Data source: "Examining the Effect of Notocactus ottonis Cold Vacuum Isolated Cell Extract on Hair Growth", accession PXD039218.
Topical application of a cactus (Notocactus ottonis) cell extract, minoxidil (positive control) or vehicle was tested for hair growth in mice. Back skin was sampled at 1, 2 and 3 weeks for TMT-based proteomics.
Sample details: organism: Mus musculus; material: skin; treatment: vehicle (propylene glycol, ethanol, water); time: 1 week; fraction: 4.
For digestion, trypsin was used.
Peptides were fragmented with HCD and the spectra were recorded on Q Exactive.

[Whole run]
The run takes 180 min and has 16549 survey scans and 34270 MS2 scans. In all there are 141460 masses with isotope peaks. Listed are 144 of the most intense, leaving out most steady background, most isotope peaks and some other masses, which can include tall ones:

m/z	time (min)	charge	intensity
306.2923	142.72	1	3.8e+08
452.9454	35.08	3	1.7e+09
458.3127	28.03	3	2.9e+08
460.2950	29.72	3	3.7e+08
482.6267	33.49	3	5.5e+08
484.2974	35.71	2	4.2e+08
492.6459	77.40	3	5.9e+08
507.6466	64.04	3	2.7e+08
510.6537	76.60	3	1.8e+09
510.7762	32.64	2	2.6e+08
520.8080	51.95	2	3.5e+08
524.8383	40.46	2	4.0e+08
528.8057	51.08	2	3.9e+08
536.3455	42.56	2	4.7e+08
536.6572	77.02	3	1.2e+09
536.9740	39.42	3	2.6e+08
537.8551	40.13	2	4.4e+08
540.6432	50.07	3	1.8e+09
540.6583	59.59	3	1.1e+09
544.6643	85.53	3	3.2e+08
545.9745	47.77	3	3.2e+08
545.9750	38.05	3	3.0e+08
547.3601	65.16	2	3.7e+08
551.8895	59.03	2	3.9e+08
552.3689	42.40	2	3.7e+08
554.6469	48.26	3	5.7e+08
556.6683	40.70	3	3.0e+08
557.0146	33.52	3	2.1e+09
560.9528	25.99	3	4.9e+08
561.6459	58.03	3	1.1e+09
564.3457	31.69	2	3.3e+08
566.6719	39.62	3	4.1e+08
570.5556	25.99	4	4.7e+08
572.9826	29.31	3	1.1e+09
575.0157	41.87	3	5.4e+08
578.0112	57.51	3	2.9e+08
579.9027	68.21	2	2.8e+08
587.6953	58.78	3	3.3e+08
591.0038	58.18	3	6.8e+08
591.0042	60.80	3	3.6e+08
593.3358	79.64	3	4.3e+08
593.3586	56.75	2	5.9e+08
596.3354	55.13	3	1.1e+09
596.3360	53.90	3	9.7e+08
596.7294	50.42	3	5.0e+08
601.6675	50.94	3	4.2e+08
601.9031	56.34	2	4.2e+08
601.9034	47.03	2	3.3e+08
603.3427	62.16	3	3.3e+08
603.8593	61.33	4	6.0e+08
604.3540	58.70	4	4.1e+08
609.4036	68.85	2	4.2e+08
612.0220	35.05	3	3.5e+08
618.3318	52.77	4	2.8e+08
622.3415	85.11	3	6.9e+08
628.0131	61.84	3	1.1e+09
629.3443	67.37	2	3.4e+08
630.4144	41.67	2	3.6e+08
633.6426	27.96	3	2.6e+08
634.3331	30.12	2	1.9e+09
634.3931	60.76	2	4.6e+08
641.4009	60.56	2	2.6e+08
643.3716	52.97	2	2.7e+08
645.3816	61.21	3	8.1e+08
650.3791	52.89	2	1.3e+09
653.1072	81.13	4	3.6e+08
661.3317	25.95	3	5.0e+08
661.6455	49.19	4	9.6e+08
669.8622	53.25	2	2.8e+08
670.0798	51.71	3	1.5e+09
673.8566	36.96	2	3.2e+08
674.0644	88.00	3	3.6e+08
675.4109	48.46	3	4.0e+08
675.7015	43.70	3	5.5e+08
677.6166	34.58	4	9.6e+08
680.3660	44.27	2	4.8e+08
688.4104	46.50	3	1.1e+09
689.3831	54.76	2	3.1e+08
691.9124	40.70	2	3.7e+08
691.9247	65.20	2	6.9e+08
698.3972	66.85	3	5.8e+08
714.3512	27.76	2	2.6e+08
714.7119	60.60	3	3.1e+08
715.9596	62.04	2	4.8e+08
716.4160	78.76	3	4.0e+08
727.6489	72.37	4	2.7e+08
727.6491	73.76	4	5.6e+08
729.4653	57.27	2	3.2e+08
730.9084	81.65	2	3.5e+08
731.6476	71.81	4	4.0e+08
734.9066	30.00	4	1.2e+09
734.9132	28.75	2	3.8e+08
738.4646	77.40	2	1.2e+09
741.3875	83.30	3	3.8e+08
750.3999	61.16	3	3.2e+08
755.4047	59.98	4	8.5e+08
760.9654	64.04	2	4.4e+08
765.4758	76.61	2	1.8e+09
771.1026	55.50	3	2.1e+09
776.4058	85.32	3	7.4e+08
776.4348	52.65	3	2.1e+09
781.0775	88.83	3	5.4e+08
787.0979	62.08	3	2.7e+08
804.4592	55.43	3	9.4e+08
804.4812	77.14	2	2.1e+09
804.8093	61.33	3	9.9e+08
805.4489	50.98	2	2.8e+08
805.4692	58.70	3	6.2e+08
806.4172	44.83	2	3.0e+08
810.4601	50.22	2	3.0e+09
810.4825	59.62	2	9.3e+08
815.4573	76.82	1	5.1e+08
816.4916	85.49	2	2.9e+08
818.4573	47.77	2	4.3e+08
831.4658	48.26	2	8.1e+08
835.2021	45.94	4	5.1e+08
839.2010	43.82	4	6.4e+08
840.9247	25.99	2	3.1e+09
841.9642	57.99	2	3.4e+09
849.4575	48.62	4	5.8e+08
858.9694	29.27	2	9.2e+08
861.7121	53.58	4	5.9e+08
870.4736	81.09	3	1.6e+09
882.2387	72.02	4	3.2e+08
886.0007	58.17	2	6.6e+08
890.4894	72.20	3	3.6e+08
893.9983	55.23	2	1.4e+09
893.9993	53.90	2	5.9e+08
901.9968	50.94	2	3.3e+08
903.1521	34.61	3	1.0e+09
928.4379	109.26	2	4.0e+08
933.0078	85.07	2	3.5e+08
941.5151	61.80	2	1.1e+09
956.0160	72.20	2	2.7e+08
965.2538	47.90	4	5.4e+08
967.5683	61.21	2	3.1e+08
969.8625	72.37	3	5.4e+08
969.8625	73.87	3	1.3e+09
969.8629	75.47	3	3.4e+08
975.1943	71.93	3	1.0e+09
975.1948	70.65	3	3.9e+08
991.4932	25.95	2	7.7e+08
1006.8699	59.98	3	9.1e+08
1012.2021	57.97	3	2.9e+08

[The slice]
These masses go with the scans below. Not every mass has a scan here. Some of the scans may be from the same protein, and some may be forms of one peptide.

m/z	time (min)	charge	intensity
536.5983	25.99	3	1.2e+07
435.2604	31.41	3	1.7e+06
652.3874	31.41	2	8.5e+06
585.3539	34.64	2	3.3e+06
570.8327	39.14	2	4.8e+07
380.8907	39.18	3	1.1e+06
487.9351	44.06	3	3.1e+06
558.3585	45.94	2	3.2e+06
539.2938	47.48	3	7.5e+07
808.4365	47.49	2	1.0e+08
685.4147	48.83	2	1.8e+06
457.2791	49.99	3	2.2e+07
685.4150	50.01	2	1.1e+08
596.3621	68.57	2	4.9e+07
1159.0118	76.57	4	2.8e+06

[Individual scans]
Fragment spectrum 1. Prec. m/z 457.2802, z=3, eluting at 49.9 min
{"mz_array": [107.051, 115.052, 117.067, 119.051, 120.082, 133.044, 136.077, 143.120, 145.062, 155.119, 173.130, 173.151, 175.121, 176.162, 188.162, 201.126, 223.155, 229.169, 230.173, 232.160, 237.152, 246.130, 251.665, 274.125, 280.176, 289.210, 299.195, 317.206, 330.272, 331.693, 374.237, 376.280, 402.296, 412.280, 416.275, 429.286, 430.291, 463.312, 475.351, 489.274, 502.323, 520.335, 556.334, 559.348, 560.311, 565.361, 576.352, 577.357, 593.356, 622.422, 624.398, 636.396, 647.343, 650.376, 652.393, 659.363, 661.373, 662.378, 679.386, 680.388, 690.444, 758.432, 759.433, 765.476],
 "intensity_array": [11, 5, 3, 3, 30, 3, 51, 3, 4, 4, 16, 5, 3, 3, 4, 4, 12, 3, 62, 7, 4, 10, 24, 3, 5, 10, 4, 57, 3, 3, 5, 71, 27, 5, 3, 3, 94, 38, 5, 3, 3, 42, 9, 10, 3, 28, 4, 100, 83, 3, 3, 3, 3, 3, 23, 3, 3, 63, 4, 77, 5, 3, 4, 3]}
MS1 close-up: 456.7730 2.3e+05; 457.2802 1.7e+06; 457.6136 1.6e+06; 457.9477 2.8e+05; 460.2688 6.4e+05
Interpreted peaks: 376.280 y1+ +K(tmt); 463.312 y2+ +S; 232.160 y2++; 520.335 y3+ +G; 577.357 y4+ +G; 690.444 y5+ +L; 317.206 b1+ +(tmt)-S; 430.291 b2+ +L; 593.356 b3+ +Y; 680.388 b4+ +S; 223.155 y2-H2O++; 502.323 y3-H2O+; 251.665 y3-H2O++; 559.348 y4-H2O+; 280.176 y4-H2O++; 412.280 b2-H2O+; 662.378 b4-H2O+; 289.210 a1+; 402.296 a2+; 565.361 a3+; 652.393 a4+; 115.052 int. GG; 117.067 int. GS-CO; 145.062 int. GS; 173.130 int. SL-CO; 201.126 int. SL; 136.077 Y immonium; 230.173 cleaved tag
Likeliest peptide: (tmt)-SLYSLGGSK(tmt) [0.99]

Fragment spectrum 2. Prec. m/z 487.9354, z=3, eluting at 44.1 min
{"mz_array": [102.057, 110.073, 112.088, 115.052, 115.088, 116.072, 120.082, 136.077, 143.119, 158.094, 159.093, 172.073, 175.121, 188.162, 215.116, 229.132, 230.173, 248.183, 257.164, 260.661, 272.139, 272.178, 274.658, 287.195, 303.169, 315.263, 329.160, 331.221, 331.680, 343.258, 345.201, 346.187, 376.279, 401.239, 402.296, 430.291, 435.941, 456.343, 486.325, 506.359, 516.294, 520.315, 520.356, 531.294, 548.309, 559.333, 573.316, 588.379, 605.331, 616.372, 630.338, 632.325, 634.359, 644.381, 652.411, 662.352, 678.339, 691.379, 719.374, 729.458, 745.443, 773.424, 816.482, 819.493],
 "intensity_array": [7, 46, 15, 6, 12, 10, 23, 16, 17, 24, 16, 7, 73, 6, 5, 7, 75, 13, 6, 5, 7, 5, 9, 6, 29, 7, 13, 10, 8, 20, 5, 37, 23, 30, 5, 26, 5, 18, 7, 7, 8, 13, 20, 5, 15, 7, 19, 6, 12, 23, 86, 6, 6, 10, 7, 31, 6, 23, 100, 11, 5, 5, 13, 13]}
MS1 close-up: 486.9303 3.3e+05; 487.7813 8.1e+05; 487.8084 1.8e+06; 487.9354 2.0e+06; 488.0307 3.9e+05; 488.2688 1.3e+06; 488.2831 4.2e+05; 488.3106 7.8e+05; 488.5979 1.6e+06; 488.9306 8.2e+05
Interpreted peaks: 175.121 y1+ +R; 346.187 y4+ +GGG; 516.294 y6+ +GI; 573.316 y7+ +G; 630.338 y8+ +G; 287.195 b1+ +(tmt)-G; 401.239 b3+ +GG; 548.309 b4+ +F; 605.331 b5+ +G; 662.352 b6+ +G; 719.374 b7+ +G; 158.094 y1-NH3+; 215.116 y2-NH3+; 272.139 y3-NH3+; 329.160 y4-NH3+; 520.315 a4+; 634.359 a6+; 691.379 a7+; 115.052 int. GG; 172.073 int. GGG; 112.088 R-NH3 immonium; 120.082 F immonium; 230.173 cleaved tag
Likeliest peptide: (tmt)-GGGFGGGIGGGIGGGR [0.99]

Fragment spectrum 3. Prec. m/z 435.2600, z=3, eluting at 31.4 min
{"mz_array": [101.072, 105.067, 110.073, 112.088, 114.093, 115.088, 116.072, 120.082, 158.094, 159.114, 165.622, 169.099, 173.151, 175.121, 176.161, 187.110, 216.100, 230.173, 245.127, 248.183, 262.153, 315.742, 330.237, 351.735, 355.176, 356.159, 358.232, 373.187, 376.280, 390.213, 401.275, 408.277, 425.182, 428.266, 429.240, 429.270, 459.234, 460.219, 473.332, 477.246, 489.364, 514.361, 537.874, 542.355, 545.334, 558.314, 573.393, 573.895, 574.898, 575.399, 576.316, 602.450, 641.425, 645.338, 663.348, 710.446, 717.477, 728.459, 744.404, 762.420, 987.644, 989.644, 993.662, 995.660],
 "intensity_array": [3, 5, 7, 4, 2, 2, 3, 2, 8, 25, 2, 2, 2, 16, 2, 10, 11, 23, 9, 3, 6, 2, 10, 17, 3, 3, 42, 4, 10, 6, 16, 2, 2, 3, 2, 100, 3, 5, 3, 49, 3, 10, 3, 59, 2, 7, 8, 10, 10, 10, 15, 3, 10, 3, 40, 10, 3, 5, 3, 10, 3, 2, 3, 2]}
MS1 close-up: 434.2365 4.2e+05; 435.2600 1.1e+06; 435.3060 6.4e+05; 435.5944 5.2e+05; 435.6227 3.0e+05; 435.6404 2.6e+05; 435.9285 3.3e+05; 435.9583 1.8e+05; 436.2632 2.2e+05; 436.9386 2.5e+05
Interpreted peaks: 175.121 y1+ +R; 262.153 y2+ +S; 390.213 y3+ +Q; 477.246 y4+ +S; 576.316 y5+ +V; 663.348 y6+ +S; 762.420 y7+ +V; 358.232 b1+ +(tmt)-Q; 429.270 b2+ +A; 542.355 b3+ +L; 641.425 b4+ +V; 728.459 b5+ +S; 158.094 y1-NH3+; 245.127 y2-NH3+; 373.187 y3-NH3+; 459.234 y4-H2O+; 460.219 y4-NH3+; 645.338 y6-H2O+; 744.404 y7-H2O+; 710.446 b5-H2O+; 330.237 a1+; 401.275 a2+; 514.361 a3+; 159.114 int. VS-CO; 169.099 int. VS-H2O; 187.110 int. VS; 216.100 int. SQ; 101.072 Q immonium; 112.088 R-NH3 immonium; 230.173 cleaved tag
Likeliest peptide: (tmt)-QALVSVSQSR [0.99]

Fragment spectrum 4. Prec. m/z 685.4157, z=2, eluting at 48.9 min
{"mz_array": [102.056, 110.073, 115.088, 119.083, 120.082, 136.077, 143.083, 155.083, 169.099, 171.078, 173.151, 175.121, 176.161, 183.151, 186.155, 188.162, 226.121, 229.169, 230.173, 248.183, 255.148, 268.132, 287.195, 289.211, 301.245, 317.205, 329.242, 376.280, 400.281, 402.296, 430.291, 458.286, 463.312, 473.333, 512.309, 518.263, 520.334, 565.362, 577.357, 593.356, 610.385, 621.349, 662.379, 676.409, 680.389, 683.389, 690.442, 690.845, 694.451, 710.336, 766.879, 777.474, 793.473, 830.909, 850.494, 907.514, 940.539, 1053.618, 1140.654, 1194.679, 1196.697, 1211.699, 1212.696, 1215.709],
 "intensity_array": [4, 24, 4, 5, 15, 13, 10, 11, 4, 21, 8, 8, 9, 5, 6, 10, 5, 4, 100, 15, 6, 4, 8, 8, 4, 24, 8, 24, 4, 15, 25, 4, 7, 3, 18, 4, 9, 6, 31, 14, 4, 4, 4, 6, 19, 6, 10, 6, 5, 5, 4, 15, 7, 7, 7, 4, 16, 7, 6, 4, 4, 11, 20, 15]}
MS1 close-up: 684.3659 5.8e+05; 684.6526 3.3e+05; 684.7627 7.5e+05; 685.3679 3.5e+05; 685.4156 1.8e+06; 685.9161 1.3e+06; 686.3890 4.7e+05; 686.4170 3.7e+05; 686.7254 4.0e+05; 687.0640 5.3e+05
The same neutral mass as scan 1, in a different charge state. Shared peaks include scan 1's b2+, b3+, b4+, y1+, y2+, y3+, y4+ and y5+.
Interpreted peaks: 376.280 y1+ +K(tmt); 463.312 y2+ +S; 520.334 y3+ +G; 577.357 y4+ +G; 690.442 y5+ +L; 777.474 y6+ +S; 940.539 y7+ +Y; 1053.618 y8+ +L; 317.205 b1+ +(tmt)-S; 430.291 b2+ +L; 593.356 b3+ +Y; 680.389 b4+ +S; 793.473 b5+ +L; 850.494 b6+ +G; 907.514 b7+ +G; 662.379 b4-H2O+; 289.211 a1+; 402.296 a2+; 565.362 a3+; 676.409 prec-H2O++; 136.077 Y immonium; 230.173 cleaved tag
Likeliest peptide: (tmt)-SLYSLGGSK(tmt) [0.99]

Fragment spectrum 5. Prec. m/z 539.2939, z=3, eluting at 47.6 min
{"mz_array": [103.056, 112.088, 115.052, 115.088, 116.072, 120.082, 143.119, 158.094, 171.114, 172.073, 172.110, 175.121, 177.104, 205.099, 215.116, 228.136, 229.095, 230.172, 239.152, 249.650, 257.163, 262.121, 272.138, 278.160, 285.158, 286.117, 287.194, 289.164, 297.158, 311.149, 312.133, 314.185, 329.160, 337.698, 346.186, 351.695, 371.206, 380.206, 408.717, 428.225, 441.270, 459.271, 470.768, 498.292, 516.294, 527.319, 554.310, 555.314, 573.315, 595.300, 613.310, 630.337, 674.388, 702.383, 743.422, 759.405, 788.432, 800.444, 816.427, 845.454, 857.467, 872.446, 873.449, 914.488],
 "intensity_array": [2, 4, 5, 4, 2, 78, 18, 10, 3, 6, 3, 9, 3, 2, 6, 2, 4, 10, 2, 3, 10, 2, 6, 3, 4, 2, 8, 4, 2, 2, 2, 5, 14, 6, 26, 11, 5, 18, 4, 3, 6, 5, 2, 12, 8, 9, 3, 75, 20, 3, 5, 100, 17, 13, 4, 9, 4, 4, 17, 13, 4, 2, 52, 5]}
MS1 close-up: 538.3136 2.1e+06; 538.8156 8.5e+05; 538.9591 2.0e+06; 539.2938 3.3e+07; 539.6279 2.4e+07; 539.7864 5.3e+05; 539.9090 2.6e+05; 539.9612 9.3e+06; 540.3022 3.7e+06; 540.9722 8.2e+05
Compared with scan 2, the neutral mass is about 154.08 Da heavier. Recurring here: that scan's b1+, y1+, y4+, y6+, y7+ and y8+. Moved by the same mass: scan 2's b3+ to 555.314 (b5+ here), b4+ to 702.383 (b6+ here), b5+ to 759.405 (b7+ here), b6+ to 816.427 (b8+ here), b7+ to 873.449 (b9+ here).
Interpreted peaks: 175.121 y1+ +R; 289.164 y3+ +GG; 346.186 y4+ +G; 459.271 y5+ +I; 516.294 y6+ +G; 573.315 y7+ +G; 630.337 y8+ +G; 743.422 y9+ +I; 800.444 y10+ +G; 857.467 y11+ +G; 914.488 y12+ +G; 287.194 b1+ +(tmt)-G; 441.270 b3+ +PG; 498.292 b4+ +G; 555.314 b5+ +G; 702.383 b6+ +F; 759.405 b7+ +G; 816.427 b8+ +G; 873.449 b9+ +G; 158.094 y1-NH3+; 215.116 y2-NH3+; 272.138 y3-NH3+; 329.160 y4-NH3+; 613.310 y8-NH3+; 527.319 a5+; 674.388 a6+; 788.432 a8+; 845.454 a9+; 115.052 int. GG; 143.119 int. GI-CO; 171.114 int. GI; 172.073 int. GGG; 177.104 int. GF-CO; 205.099 int. GF; 228.136 int. GGI; 262.121 int. GGF; 285.158 int. GGGI; 112.088 R-NH3 immonium; 120.082 F immonium; 230.172 cleaved tag
Likeliest peptide: (tmt)-GPGGGFGGGIGGGIGGGR [0.99]

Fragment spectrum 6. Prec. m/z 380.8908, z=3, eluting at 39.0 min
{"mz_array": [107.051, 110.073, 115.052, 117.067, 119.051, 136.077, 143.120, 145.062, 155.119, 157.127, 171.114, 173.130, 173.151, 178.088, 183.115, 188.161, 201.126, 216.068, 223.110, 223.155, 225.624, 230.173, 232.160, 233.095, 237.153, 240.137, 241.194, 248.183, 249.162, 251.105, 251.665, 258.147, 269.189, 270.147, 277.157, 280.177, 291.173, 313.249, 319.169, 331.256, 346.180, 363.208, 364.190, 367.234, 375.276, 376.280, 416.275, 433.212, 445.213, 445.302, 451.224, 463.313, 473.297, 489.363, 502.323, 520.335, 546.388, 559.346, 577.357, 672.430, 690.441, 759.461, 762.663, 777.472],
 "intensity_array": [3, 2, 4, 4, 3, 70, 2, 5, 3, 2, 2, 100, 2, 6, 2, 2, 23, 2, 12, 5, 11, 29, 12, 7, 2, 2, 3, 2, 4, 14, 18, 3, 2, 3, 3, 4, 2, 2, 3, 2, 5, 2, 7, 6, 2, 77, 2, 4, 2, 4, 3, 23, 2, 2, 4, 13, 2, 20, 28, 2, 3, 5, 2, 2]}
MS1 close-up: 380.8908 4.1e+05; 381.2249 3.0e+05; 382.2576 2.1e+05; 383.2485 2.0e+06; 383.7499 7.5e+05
Relative to scan 4, this peptide measures about 229.17 Da lighter. The peaks in common include scan 4's y1+, y2+, y3+, y4+, y5+ and y6+. Shifted by that mass: scan 4's b2+ to 201.126, b3+ to 364.190, b4+ to 451.224.
Interpreted peaks: 376.280 y1+ +K(tmt); 463.313 y2+ +S; 232.160 y2++; 520.335 y3+ +G; 577.357 y4+ +G; 690.441 y5+ +L; 777.472 y6+ +S; 201.126 b2+ +SL; 364.190 b3+ +Y; 451.224 b4+ +S; 445.302 y2-H2O+; 223.155 y2-H2O++; 502.323 y3-H2O+; 251.665 y3-H2O++; 559.346 y4-H2O+; 280.177 y4-H2O++; 672.430 y5-H2O+; 759.461 y6-H2O+; 183.115 b2-H2O+; 346.180 b3-H2O+; 433.212 b4-H2O+; 173.130 a2+; 115.052 int. GG; 117.067 int. GS-CO; 143.120 int. LG-CO; 145.062 int. GS; 171.114 int. LG; 223.110 int. YS-CO; 233.095 int. YS-H2O; 240.137 int. SLG-H2O; 249.162 int. LY-CO; 251.105 int. YS; 258.147 int. SLG; 277.157 int. LY; 136.077 Y immonium; 230.173 cleaved tag
Likeliest peptide: SLYSLGGSK(tmt) [0.99]

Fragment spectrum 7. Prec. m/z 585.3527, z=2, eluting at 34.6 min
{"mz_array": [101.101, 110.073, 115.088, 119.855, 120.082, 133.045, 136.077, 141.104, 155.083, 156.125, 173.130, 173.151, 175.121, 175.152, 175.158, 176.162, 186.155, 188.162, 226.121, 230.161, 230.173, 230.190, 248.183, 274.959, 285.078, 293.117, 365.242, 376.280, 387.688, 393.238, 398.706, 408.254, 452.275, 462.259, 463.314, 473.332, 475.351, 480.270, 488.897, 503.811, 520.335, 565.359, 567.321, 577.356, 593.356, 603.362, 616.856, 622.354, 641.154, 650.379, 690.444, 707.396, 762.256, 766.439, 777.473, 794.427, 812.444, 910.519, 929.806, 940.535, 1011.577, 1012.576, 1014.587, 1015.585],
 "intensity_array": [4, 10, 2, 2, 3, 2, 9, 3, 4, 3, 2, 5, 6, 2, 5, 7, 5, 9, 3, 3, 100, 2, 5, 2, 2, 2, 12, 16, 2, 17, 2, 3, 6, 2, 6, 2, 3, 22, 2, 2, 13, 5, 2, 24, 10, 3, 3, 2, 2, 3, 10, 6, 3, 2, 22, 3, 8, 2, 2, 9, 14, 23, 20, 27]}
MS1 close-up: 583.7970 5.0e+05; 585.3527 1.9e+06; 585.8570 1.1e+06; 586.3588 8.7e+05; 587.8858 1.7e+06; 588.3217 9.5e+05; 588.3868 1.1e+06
Against scan 6, this peptide measures about 29.04 Da heavier. The peaks in common include that scan's y1+, y2+, y3+, y4+, y5+ and y6+. Shifted by that mass: scan 6's b3+ to 393.238 (b1+ here), b4+ to 480.270 (b2+ here).
Interpreted peaks: 376.280 y1+ +K(tmt); 463.314 y2+ +S; 520.335 y3+ +G; 577.356 y4+ +G; 690.444 y5+ +L; 777.473 y6+ +S; 393.238 b1+ +(tmt)-Y; 480.270 b2+ +S; 593.356 b3+ +L; 650.379 b4+ +G; 707.396 b5+ +G; 794.427 b6+ +S; 462.259 b2-H2O+; 365.242 a1+; 452.275 a2+; 565.359 a3+; 766.439 a6+; 136.077 Y immonium; 230.173 cleaved tag
Likeliest peptide: (tmt)-YSLGGSK(tmt) [0.90]

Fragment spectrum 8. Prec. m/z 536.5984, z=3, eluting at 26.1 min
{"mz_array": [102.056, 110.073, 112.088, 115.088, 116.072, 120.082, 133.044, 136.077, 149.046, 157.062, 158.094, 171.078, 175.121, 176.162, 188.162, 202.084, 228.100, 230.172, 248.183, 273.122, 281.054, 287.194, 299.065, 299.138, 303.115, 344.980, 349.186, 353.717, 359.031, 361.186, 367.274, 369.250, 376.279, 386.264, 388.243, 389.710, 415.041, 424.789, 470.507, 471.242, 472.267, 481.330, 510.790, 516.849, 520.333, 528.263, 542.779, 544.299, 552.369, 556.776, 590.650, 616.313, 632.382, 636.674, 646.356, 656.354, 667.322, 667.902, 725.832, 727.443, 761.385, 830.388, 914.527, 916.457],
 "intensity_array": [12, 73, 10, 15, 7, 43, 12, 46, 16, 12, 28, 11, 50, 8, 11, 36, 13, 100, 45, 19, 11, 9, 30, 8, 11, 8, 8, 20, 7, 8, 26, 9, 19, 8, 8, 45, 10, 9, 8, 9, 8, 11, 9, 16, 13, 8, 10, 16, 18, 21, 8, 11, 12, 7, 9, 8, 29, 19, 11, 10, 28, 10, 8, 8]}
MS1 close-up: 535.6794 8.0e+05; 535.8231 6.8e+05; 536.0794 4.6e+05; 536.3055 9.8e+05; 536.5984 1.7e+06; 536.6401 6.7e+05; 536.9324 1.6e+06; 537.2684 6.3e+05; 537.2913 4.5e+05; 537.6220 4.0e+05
Interpreted peaks: 175.121 y1+ +R; 349.186 y3+ +SS; 667.322 y7+; 830.388 y8+ +Y; 389.710 b5++; 471.242 b6++ +Y; 528.263 b8++ +GG; 556.776 b9++ +G; 158.094 y1-NH3+; 646.356 b4-NH3+; 761.385 b5-NH3+; 112.088 R-NH3 immonium; 120.082 F immonium; 136.077 Y immonium; 230.172 cleaved tag
Likeliest peptide: (tmt)-RYGGDYGGGFSSR [0.90]

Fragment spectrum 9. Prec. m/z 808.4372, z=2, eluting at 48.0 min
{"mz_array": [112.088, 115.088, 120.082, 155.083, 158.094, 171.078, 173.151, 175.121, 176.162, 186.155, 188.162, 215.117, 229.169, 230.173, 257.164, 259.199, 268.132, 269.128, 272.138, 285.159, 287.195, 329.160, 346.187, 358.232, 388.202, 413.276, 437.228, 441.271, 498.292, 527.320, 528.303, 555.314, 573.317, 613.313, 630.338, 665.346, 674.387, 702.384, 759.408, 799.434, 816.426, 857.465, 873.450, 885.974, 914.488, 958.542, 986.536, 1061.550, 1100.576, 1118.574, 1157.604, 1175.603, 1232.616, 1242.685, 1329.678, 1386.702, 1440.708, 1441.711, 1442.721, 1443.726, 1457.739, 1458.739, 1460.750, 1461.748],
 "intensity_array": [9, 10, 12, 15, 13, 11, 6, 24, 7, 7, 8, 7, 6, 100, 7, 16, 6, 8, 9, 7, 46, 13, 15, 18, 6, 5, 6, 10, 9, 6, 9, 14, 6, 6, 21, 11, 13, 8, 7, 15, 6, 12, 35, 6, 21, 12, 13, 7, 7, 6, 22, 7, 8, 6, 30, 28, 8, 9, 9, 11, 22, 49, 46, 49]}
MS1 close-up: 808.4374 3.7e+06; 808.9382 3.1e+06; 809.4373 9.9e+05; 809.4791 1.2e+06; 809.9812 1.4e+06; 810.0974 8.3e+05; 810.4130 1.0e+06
The same neutral mass as scan 5, in a different charge state and at about the same time. The peaks in common include scan 5's b8+, b9+, y1+, y4+, y7+, y8+, y11+ and y12+.
Interpreted peaks: 175.121 y1+ +R; 346.187 y4+ +GGG; 573.317 y7+ +GGI; 630.338 y8+ +G; 857.465 y11+ +GGI; 914.488 y12+ +G; 1061.550 y13+ +F; 1118.574 y14+ +G; 1175.603 y15+ +G; 1232.616 y16+ +G; 1329.678 y17+ +P; 665.346 y17++; 287.195 b1+ +(tmt)-G; 441.271 b3+ +PG; 498.292 b4+ +G; 555.314 b5+ +G; 702.384 b6+ +F; 759.408 b7+ +G; 816.426 b8+ +G; 873.450 b9+ +G; 986.536 b10+ +I; 1100.576 b12+ +GG; 1157.604 b13+ +G; 158.094 y1-NH3+; 215.117 y2-NH3+; 272.138 y3-NH3+; 329.160 y4-NH3+; 613.313 y8-NH3+; 259.199 a1+; 413.276 a3+; 527.320 a5+; 674.387 a6+; 958.542 a10+; 799.434 prec-H2O++; 155.083 int. PG; 269.128 int. PGGG; 285.159 int. GGGI; 112.088 R-NH3 immonium; 120.082 F immonium; 230.173 cleaved tag
Likeliest peptide: (tmt)-GPGGGFGGGIGGGIGGGR [0.99]

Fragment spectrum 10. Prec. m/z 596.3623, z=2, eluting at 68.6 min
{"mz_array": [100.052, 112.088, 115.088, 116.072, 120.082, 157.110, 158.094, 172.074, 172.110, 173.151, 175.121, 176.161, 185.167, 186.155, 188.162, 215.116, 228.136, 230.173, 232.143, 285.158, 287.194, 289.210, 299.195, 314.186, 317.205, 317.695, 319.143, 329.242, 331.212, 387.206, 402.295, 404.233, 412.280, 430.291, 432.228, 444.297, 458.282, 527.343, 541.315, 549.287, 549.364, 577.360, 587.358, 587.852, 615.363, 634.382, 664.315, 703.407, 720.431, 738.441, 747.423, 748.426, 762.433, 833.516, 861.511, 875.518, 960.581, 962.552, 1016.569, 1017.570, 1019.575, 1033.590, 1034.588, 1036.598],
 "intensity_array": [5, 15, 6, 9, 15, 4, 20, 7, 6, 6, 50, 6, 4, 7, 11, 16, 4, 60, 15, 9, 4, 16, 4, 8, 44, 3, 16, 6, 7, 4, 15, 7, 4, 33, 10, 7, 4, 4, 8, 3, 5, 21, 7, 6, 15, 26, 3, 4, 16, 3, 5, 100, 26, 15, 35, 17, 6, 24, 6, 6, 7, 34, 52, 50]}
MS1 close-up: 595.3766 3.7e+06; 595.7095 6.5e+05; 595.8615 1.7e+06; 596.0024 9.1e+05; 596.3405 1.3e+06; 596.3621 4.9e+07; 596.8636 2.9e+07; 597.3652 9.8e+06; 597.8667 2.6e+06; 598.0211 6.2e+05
Interpreted peaks: 175.121 y1+ +R; 232.143 y2+ +G; 331.212 y3+ +V; 444.297 y4+ +L; 615.363 y6+ +GN; 762.433 y7+ +F; 875.518 y8+ +I; 317.205 b1+ +(tmt)-S; 430.291 b2+ +I; 577.360 b3+ +F; 634.382 b4+ +G; 748.426 b5+ +N; 861.511 b6+ +L; 960.581 b7+ +V; 157.110 y1-H2O+; 158.094 y1-NH3+; 215.116 y2-NH3+; 314.186 y3-NH3+; 541.315 y5-NH3+; 412.280 b2-H2O+; 289.210 a1+; 402.295 a2+; 549.364 a3+; 720.431 a5+; 833.516 a6+; 587.358 prec-H2O++; 587.852 prec-NH3++; 172.074 int. GN; 228.136 int. NL; 285.158 int. GNL; 319.143 int. FGN; 432.228 int. IFGN; 112.088 R-NH3 immonium; 120.082 F immonium; 230.173 cleaved tag
Likeliest peptide: (tmt)-SIFGNLVGR [0.99]

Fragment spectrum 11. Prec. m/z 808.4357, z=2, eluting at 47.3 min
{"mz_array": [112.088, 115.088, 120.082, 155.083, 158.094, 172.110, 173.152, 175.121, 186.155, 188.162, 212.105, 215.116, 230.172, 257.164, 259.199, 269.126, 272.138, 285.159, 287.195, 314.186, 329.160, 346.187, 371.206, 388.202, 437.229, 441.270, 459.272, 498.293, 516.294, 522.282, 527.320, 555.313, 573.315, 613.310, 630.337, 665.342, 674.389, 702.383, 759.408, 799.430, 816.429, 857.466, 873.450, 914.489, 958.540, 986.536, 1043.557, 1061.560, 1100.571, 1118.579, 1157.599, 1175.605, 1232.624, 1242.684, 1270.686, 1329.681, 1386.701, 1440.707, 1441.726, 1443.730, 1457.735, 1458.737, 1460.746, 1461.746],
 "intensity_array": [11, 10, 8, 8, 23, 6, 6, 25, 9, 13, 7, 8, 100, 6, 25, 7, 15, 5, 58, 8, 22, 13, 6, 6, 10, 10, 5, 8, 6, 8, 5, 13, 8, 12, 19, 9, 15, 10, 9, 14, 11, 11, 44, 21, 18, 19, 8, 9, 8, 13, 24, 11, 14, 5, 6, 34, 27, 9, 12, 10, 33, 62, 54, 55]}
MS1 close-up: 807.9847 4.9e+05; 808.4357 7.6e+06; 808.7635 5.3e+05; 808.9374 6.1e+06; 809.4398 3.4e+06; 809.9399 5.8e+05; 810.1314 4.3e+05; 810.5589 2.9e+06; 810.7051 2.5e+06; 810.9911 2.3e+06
The same precursor as scan 9. The peaks in common include that scan's y11+, y12+, y13+, y14+, y15+, y16+, y17+ and y17++.
Interpreted peaks: 175.121 y1+ +R; 346.187 y4+ +GGG; 459.272 y5+ +I; 516.294 y6+ +G; 573.315 y7+ +G; 630.337 y8+ +G; 857.466 y11+ +GGI; 914.489 y12+ +G; 1061.560 y13+ +F; 1118.579 y14+ +G; 1175.605 y15+ +G; 1232.624 y16+ +G; 1329.681 y17+ +P; 665.342 y17++; 287.195 b1+ +(tmt)-G; 441.270 b3+ +PG; 498.293 b4+ +G; 555.313 b5+ +G; 702.383 b6+ +F; 759.408 b7+ +G; 816.429 b8+ +G; 873.450 b9+ +G; 986.536 b10+ +I; 1043.557 b11+ +G; 1100.571 b12+ +G; 1157.599 b13+ +G; 1270.686 b14+ +I; 158.094 y1-NH3+; 215.116 y2-NH3+; 272.138 y3-NH3+; 329.160 y4-NH3+; 613.310 y8-NH3+; 259.199 a1+; 527.320 a5+; 674.389 a6+; 958.540 a10+; 1242.684 a14+; 799.430 prec-H2O++; 155.083 int. PG; 212.105 int. PGG; 269.126 int. PGGG; 285.159 int. GGGI; 112.088 R-NH3 immonium; 120.082 F immonium; 230.172 cleaved tag
Likeliest peptide: (tmt)-GPGGGFGGGIGGGIGGGR [0.99]

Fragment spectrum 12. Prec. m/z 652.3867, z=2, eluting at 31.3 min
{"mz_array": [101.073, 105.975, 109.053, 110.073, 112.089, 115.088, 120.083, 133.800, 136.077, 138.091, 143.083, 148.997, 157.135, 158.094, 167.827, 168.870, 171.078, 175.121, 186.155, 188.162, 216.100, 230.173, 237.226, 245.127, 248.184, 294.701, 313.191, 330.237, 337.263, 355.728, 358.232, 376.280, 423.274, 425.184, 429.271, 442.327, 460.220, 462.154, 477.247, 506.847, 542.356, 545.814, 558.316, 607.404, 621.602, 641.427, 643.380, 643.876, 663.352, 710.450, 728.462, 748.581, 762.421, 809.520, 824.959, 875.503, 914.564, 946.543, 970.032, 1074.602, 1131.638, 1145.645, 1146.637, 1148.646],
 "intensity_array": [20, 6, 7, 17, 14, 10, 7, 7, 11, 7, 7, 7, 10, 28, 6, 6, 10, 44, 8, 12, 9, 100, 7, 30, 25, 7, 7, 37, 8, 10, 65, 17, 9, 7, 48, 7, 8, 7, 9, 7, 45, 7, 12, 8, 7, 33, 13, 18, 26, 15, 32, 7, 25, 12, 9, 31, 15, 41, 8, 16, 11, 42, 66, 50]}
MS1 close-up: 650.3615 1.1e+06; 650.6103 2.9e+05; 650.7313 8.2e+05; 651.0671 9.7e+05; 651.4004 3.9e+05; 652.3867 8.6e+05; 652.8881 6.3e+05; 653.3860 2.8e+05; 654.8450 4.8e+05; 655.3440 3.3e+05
Same neutral mass as scan 3, in a different charge state and at about the same time. Shared peaks include scan 3's b2+, b3+, b4+, b5+, y1+, y4+, y6+ and y7+.
Interpreted peaks: 175.121 y1+ +R; 477.247 y4+ +SQS; 663.352 y6+ +SV; 762.421 y7+ +V; 875.503 y8+ +L; 946.543 y9+ +A; 358.232 b1+ +(tmt)-Q; 429.271 b2+ +A; 542.356 b3+ +L; 641.427 b4+ +V; 728.462 b5+ +S; 914.564 b7+ +VS; 158.094 y1-NH3+; 245.127 y2-NH3+; 460.220 y4-NH3+; 710.450 b5-H2O+; 809.520 b6-H2O+; 330.237 a1+; 643.380 prec-H2O++; 643.876 prec-NH3++; 216.100 int. SQ; 101.073 Q immonium; 112.089 R-NH3 immonium; 230.173 cleaved tag
Likeliest peptide: (tmt)-QALVSVSQSR [0.99]

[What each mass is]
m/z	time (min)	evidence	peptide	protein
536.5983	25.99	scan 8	(tmt)-RYGGDYGGGFSSR	Krt77 (or a close relative)
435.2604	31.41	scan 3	(tmt)-QALVSVSQSR	Krt77 (or a close relative)
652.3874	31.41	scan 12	(tmt)-QALVSVSQSR	Krt77 (or a close relative)
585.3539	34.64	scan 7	(tmt)-YSLGGSK(tmt)	Krt77 (or a close relative)
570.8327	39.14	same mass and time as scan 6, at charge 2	SLYSLGGSK(tmt)	Krt77 (or a close relative)
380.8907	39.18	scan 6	SLYSLGGSK(tmt)	Krt77 (or a close relative)
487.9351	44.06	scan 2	(tmt)-GGGFGGGIGGGIGGGR	Krt77 (or a close relative)
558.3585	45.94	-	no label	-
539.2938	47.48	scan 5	(tmt)-GPGGGFGGGIGGGIGGGR	Krt77 (or a close relative)
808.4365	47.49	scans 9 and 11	(tmt)-GPGGGFGGGIGGGIGGGR	Krt77 (or a close relative)
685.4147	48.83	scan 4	(tmt)-SLYSLGGSK(tmt)	Krt77 (or a close relative)
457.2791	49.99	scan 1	(tmt)-SLYSLGGSK(tmt)	Krt77 (or a close relative)
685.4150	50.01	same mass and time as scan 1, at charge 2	(tmt)-SLYSLGGSK(tmt)	Krt77 (or a close relative)
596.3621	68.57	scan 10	(tmt)-SIFGNLVGR	Krt77 (or a close relative)
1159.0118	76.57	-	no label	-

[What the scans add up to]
- Scans 1, 2, 3, 4, 5, 6, 7, 8, 9, 10, 11 and 12: 7 peptides of Keratin, type II cytoskeletal 1b (Krt77, Q6IFZ6, Mus musculus). These scans cover residues 32-72 and 82-99 of its 572 residues. 2 of the peptides could also come from a close relative.